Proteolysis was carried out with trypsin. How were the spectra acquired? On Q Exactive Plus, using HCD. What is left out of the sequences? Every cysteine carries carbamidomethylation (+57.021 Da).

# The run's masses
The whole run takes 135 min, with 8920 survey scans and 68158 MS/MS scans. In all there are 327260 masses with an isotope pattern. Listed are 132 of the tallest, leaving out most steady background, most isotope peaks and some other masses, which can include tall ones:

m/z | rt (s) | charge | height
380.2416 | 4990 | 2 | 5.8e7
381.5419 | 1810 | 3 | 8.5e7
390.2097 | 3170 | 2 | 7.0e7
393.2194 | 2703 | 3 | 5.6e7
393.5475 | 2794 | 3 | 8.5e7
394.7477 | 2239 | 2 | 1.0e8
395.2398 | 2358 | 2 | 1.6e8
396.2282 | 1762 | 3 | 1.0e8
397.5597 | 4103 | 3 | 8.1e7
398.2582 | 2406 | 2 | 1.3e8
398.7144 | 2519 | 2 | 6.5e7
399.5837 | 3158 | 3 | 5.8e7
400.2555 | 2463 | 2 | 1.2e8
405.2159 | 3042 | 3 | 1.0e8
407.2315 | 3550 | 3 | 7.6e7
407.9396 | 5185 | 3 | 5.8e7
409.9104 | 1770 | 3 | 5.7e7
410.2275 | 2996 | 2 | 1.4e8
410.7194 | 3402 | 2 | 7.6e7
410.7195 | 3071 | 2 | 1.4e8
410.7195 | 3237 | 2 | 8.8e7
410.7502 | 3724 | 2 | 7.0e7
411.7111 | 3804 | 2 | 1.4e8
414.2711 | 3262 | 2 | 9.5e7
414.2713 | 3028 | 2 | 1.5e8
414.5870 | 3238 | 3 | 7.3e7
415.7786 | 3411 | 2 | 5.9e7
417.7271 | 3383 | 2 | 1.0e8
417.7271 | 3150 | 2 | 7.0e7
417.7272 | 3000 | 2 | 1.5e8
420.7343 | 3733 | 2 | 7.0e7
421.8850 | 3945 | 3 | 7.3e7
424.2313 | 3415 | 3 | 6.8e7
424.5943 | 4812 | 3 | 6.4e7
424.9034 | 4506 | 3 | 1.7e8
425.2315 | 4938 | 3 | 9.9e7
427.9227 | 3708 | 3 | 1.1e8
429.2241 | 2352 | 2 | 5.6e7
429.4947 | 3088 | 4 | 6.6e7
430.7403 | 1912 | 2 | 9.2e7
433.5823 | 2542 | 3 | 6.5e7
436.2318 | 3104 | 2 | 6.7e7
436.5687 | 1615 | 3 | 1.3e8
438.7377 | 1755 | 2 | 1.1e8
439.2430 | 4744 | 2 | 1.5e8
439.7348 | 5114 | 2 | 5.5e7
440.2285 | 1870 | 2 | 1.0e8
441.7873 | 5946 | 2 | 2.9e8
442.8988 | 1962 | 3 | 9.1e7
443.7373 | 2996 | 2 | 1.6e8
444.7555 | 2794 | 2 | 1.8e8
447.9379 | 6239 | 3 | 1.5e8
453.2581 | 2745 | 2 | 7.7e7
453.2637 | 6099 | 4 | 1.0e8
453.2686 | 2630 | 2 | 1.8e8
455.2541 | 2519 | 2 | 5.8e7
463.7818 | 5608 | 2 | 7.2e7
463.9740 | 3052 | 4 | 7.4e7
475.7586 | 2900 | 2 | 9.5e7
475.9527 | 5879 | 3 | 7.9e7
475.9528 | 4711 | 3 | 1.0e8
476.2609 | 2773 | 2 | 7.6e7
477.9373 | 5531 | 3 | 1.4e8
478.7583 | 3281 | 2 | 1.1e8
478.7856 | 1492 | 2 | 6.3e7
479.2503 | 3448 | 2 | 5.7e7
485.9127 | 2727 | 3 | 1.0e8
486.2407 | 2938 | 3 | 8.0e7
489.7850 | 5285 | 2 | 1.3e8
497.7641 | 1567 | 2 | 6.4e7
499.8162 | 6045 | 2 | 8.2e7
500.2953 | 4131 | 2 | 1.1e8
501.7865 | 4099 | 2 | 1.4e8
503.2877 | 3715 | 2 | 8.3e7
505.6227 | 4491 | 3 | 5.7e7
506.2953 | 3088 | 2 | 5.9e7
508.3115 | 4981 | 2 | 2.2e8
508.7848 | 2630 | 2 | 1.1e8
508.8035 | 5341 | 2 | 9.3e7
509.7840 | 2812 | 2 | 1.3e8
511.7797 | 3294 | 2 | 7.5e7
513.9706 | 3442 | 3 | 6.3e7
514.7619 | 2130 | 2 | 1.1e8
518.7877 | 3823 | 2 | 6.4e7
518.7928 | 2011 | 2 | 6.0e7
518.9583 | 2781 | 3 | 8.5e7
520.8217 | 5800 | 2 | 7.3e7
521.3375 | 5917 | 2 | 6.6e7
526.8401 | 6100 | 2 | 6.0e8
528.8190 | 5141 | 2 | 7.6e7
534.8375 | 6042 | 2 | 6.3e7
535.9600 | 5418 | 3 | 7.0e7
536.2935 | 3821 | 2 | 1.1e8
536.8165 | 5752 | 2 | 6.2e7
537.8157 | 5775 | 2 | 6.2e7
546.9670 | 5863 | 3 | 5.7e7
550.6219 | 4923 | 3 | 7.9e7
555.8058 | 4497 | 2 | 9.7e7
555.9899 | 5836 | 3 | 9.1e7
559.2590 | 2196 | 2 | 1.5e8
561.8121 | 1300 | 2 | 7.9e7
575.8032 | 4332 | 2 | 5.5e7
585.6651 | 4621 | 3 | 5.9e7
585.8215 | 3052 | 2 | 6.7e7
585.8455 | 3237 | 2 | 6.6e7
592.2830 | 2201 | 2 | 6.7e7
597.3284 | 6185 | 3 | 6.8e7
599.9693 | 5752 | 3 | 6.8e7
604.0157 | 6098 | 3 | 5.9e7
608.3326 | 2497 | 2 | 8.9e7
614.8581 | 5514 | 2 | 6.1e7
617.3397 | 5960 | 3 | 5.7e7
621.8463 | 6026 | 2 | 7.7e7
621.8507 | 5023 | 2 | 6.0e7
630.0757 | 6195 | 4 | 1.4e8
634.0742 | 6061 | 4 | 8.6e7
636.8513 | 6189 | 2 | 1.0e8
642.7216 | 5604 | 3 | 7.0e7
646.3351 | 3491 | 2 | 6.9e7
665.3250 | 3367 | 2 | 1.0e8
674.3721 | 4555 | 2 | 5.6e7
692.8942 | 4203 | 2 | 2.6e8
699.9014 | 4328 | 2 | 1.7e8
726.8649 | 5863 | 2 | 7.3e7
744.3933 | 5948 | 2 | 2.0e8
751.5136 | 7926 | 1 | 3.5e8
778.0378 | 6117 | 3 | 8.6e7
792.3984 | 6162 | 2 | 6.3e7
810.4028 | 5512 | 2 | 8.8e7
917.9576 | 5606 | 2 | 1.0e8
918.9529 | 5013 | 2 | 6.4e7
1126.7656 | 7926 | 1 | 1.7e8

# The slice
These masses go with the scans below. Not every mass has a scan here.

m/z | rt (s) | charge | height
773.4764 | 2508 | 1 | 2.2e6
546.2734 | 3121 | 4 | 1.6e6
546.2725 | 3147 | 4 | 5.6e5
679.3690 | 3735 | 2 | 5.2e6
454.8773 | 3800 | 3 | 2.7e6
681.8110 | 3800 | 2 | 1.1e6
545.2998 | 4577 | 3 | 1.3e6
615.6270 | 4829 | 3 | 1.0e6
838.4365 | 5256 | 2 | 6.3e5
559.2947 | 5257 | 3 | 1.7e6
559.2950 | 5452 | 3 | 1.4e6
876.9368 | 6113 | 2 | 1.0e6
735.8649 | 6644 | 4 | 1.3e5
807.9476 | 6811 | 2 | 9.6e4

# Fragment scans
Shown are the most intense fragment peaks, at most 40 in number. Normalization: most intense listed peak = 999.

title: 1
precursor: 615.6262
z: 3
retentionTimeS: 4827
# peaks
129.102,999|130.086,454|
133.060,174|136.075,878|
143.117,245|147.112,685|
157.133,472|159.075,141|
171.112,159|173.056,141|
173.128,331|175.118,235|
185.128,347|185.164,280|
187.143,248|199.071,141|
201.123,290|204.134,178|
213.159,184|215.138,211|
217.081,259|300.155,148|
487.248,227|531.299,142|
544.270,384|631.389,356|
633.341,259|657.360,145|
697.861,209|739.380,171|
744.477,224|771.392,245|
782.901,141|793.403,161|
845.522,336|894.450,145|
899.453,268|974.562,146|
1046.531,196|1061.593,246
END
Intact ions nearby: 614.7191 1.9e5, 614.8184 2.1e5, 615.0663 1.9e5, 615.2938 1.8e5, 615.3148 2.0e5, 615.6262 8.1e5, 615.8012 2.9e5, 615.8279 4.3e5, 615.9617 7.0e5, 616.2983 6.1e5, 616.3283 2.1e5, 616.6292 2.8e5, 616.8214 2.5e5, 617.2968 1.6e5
Plausible peptides:
1. TDSM[+15.9949]EGFSETIQRLSK | 99%
Interpreted peaks: y1-H2O+ at 129.10; y1-NH3+ at 130.09; y1+ at 147.11; b2-H2O+ at 199.07; b2+ at 217.08; y9++ at 531.30; y5+ at 631.39; y11++ at 633.34; y12++ at 697.86; y13-CH4SO++ at 739.38; y6+ at 744.48; y13++ at 771.39; y7+ at 845.52; y8+ at 974.56; y9+ at 1061.59

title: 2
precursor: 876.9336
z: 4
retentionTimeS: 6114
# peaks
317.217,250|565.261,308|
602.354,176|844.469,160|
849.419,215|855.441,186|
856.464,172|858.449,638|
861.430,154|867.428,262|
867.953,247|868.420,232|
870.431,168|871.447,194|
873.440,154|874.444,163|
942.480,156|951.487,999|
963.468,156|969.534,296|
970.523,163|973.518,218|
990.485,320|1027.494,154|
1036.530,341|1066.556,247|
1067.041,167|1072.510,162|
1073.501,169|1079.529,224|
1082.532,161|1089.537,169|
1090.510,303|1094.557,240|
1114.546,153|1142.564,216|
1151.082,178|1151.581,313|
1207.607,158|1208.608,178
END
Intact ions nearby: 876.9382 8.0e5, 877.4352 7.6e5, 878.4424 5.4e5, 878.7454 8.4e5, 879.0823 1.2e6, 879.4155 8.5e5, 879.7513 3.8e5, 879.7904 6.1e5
Plausible peptides:
1. EASSSGKSDLQIN[+0.9840]DGIWGGSRVGIVGSEDLGN[+0.9840]GLK | 45%
2. EASSSGKSDLQINDGIWGGSRVGIVGSEDLGN[+0.9840]GLK picked at isotope +1 | 20%
3. none of these | 35%
A deamidated peptide is hard to tell from a heavier isotope of the unmodified one.
Interpreted peaks (best match): y3+ at 317.22; y6+ at 602.35; y18++ at 858.45; y19-H2O++ at 942.48; y19++ at 951.49; y10+ at 990.49; y21++ at 1036.53; b11-H2O+ at 1072.51; b11-NH3+ at 1073.50; b33+++ at 1082.53; y11+ at 1089.54; b11+ at 1090.51; b22-H2O++ at 1114.55; y23-H2O++ at 1142.56; y23++ at 1151.58; b24++ at 1208.61

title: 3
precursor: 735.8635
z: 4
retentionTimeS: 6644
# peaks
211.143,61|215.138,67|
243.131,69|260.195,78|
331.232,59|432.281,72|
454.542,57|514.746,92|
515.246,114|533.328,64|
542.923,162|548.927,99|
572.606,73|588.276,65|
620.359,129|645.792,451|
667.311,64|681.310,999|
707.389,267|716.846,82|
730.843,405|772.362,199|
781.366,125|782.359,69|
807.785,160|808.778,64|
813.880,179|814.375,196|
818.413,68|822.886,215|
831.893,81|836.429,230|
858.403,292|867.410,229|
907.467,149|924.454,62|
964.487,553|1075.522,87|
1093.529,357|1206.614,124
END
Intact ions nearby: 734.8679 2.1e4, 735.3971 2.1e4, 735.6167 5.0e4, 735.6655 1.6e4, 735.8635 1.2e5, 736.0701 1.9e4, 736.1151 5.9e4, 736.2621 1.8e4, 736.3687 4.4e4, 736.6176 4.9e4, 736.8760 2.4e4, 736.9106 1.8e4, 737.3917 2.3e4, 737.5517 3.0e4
Plausible peptides:
1. HQREVGTGYFDAVTTAIEGAESSTTALK picked at isotope +1 | 99%
Interpreted peaks: internal IE-CO at 215.14; internal IE at 243.13; y2+ at 260.20; y3+ at 331.23; y4+ at 432.28; b12+++ at 454.54; b9++ at 514.75; b9++ isotope at 515.25; y5+ at 533.33; b10++ at 588.28; y6+ at 620.36; b11++ at 645.79; b12++ at 681.31; y7+ at 707.39; b13++ at 730.84; b14-H2O++ at 772.36; b14++ at 781.37; y8-H2O+ at 818.41; b15-H2O++ at 822.89; b15++ at 831.89; y8+ at 836.43; b16-H2O++ at 858.40; b16++ at 867.41; y9+ at 907.47; y10+ at 964.49; y11-H2O+ at 1075.52; y11+ at 1093.53; y12+ at 1206.61

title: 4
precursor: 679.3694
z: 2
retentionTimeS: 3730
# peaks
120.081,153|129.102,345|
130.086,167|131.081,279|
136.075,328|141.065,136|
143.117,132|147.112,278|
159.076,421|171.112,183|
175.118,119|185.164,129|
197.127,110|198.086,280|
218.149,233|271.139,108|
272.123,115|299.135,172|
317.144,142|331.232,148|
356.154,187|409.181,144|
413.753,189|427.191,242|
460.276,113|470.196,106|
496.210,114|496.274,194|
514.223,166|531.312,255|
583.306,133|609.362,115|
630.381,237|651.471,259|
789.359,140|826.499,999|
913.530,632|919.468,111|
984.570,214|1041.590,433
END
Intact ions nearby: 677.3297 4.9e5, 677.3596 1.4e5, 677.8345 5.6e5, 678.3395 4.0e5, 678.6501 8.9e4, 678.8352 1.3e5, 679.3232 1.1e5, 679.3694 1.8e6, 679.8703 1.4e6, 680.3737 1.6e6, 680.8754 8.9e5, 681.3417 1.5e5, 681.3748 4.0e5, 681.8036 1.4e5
Plausible peptides:
1. GTGTGASPVVAEIAK | 99%
Interpreted peaks: y1-H2O+ at 129.10; y1-NH3+ at 130.09; a2+ at 131.08; b2-H2O+ at 141.07; internal VA-CO at 143.12; y1+ at 147.11; b2+ at 159.08; internal VA at 171.11; internal PV at 197.13; b3-H2O+ at 198.09; y2+ at 218.15; b4-H2O+ at 299.14; b4+ at 317.14; y3+ at 331.23; b5-H2O+ at 356.15; y8++ at 413.75; b6-H2O+ at 427.19; y4+ at 460.28; internal PVVAE at 496.27; b7-H2O+ at 514.22; y5+ at 531.31; internal PVVAEI at 609.36; y6+ at 630.38; y8+ at 826.50; y9+ at 913.53; y10+ at 984.57; y11+ at 1041.59

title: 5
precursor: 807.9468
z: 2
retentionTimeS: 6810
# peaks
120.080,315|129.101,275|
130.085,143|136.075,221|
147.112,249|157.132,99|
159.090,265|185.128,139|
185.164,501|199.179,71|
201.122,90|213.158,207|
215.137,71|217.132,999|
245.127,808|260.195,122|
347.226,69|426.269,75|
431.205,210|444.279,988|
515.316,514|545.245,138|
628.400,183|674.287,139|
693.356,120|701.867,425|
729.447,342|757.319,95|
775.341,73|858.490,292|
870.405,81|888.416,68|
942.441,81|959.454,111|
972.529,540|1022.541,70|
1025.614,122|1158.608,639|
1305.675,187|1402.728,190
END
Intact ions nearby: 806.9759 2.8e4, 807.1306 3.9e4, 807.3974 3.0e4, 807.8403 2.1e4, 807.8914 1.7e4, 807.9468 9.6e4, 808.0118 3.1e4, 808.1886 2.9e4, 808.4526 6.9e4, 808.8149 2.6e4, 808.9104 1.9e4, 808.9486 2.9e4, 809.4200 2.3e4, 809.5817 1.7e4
Plausible peptides:
1. VLPFWNETIAPSIK | 99%
Interpreted peaks: imm F at 120.08; y1-H2O+ at 129.10; y1-NH3+ at 130.09; y1+ at 147.11; internal IA-CO at 157.13; imm W at 159.09; internal IA at 185.13; a2+ at 185.16; internal SI at 201.12; b2+ at 213.16; internal TI at 215.14; internal PF-CO at 217.13; internal PF at 245.13; y2+ at 260.20; y3+ at 347.23; y4-H2O+ at 426.27; internal PFW at 431.21; y4+ at 444.28; y5+ at 515.32; internal PFWN at 545.25; y6+ at 628.40; internal PFWNE at 674.29; y12-NH3++ at 693.36; y12++ at 701.87; y7+ at 729.45; internal PFWNET at 775.34; y8+ at 858.49; y9+ at 972.53; y10+ at 1158.61; y11+ at 1305.68; y12+ at 1402.73

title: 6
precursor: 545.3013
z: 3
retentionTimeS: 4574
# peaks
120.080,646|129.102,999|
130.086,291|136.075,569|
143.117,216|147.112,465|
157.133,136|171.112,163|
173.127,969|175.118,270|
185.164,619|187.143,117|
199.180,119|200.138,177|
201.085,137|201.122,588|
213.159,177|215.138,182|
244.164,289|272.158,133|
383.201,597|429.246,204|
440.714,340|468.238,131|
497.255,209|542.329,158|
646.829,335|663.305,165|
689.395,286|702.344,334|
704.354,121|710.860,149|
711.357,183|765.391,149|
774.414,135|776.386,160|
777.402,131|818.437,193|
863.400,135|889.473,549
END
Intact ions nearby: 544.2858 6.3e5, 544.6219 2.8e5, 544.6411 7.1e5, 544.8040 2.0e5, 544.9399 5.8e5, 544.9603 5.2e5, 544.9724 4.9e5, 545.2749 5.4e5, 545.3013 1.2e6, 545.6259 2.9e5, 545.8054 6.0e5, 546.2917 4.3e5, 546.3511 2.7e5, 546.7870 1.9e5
Plausible peptides:
1. TKDTALLIITHYDK picked at isotope +2 | 70%
2. none of these | 30%
Interpreted peaks: y1-H2O+ at 129.10; y1-NH3+ at 130.09; imm Y at 136.08; y1+ at 147.11; y5+ at 663.31; y6+ at 776.39; y7+ at 889.47

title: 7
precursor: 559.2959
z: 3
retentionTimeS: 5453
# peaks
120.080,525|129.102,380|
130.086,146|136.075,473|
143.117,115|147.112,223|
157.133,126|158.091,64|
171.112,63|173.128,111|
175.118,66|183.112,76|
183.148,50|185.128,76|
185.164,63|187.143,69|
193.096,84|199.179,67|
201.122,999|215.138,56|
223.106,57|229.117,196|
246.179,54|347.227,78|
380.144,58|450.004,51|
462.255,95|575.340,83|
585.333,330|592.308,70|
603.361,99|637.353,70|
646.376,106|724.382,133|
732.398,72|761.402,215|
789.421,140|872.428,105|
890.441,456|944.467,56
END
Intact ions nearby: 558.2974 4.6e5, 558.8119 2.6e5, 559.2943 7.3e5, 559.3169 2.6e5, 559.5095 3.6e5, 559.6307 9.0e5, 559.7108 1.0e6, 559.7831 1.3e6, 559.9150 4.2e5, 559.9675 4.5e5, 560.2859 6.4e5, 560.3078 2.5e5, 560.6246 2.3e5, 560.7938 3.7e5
Plausible peptides:
1. RILSDFGYSYEVVK | 99%
Interpreted peaks: imm F at 120.08; y1-H2O+ at 129.10; y1-NH3+ at 130.09; imm Y at 136.08; y1+ at 147.11; y3++ at 173.13; y2+ at 246.18; internal SYE at 380.14; b5+ at 585.33; y5+ at 637.35; y6+ at 724.38; b6+ at 732.40; b7+ at 789.42; y8+ at 944.47

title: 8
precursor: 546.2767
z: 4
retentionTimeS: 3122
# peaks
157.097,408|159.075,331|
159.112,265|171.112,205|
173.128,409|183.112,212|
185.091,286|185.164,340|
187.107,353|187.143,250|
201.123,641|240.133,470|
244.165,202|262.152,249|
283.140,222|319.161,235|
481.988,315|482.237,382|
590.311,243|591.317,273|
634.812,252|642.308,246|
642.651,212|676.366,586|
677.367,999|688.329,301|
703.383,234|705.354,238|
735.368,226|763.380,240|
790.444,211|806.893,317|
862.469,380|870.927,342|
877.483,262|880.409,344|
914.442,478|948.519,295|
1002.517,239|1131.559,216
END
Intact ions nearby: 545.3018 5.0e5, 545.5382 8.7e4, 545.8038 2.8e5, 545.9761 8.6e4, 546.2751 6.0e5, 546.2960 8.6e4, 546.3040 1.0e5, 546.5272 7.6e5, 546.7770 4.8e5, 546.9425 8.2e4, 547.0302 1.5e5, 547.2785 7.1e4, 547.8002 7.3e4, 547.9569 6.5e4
Plausible peptides:
1. ASVPSGASTGVHEAVELRDGDK | 90%
Interpreted peaks: b2+ at 159.08; b3-H2O+ at 240.13; y3+ at 319.16; y19++++ at 481.99; y19++++ isotope at 482.24; y11++ at 634.81; y19+++ at 642.31; y14++ at 763.38; y15++ at 806.89; y17++ at 870.93; b11+ at 914.44; y9+ at 1002.52; y10+ at 1131.56

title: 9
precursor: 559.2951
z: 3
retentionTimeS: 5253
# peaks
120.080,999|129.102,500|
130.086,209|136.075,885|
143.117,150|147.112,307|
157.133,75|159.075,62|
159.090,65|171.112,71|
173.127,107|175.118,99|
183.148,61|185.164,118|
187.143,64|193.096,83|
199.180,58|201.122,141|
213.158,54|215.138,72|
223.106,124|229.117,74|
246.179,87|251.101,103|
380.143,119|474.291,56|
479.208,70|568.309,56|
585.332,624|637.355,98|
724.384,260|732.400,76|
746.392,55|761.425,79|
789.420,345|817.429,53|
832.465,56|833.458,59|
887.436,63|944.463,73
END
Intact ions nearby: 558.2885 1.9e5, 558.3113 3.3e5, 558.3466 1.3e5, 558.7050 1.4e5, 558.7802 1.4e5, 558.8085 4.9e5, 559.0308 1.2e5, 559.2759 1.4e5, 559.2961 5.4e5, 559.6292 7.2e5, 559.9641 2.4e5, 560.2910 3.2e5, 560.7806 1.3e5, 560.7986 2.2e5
Same precursor as scan 7, but 3 min earlier. The peaks in common include that scan's b6+, b7+, y1+, y2+, y3++, y5+, y6+ and y8+.
Plausible peptides:
1. RILSDFGYSYEVVK | 99%
Interpreted peaks: imm F at 120.08; y1-H2O+ at 129.10; y1-NH3+ at 130.09; imm Y at 136.08; y1+ at 147.11; y3++ at 173.13; internal LS at 201.12; internal YS-CO at 223.11; internal EV at 229.12; y2+ at 246.18; internal YS at 251.10; internal SYE at 380.14; y4+ at 474.29; internal SYEV at 479.21; b5-NH3+ at 568.31; b5+ at 585.33; y5+ at 637.36; y6+ at 724.38; b6+ at 732.40; a7+ at 761.43; b7+ at 789.42; y8+ at 944.46

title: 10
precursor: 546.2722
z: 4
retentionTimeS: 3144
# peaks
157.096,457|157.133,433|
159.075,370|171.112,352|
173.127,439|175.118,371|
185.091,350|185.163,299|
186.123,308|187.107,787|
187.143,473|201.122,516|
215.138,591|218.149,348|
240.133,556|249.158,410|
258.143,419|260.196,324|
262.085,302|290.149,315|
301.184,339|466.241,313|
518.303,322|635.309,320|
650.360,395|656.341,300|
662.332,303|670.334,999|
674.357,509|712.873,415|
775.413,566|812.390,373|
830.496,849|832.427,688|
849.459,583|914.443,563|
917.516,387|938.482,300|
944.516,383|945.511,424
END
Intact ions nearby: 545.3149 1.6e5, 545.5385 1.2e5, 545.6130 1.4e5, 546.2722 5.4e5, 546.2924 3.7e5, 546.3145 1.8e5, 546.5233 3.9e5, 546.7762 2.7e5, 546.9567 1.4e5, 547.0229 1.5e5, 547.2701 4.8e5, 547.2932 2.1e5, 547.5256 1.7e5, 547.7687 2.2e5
Plausible peptides:
1. ASVPSGASTGVHEAVELRDGDK | 90%
Interpreted peaks: b2+ at 159.08; b3-H2O+ at 240.13; b3+ at 258.14; y8++ at 466.24; y13++ at 712.87; y7+ at 832.43; b11+ at 914.44

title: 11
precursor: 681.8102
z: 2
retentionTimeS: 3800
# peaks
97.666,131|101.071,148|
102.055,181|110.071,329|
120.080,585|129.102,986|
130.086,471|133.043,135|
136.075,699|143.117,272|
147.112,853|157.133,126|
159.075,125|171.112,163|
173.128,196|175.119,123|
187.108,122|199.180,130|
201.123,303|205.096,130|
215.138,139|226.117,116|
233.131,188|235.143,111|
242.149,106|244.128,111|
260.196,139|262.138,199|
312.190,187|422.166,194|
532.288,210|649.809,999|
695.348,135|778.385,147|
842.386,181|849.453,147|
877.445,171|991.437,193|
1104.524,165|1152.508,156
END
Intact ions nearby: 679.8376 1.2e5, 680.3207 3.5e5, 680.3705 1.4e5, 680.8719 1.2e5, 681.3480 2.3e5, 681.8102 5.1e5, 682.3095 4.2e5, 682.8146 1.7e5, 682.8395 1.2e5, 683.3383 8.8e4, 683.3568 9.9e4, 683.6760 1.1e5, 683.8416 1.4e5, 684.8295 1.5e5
Plausible peptides:
1. FRLDYM[+15.9949]VCDK | 90%
Interpreted peaks: imm F at 120.08; y1-H2O+ at 129.10; y1-NH3+ at 130.09; imm C(cam) at 133.04; imm Y at 136.08; y1+ at 147.11; y2-H2O+ at 244.13; y2+ at 262.14; y3+ at 422.17; b4+ at 532.29; precursor-CH4SO++ at 649.81; b5+ at 695.35; b6-CH4SO+ at 778.39; b6+ at 842.39; b9-CH4SO+ at 1152.51

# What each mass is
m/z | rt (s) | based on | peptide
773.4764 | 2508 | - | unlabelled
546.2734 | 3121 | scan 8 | ASVPSGASTGVHEAVELRDGDK
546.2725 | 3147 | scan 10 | ASVPSGASTGVHEAVELRDGDK
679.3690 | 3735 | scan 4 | GTGTGASPVVAEIAK
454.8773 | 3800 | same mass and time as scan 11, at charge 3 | FRLDYM[+15.9949]VCDK
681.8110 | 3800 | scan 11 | FRLDYM[+15.9949]VCDK
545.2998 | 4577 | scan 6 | TKDTALLIITHYDK picked at isotope +2 (uncertain)
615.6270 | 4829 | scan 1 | TDSM[+15.9949]EGFSETIQRLSK
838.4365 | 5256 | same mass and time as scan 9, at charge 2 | RILSDFGYSYEVVK
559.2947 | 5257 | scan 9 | RILSDFGYSYEVVK
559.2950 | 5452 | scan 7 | RILSDFGYSYEVVK
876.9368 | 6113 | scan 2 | EASSSGKSDLQIN[+0.9840]DGIWGGSRVGIVGSEDLGN[+0.9840]GLK (only a guess)
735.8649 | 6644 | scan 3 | HQREVGTGYFDAVTTAIEGAESSTTALK picked at isotope +1
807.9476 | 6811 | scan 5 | VLPFWNETIAPSIK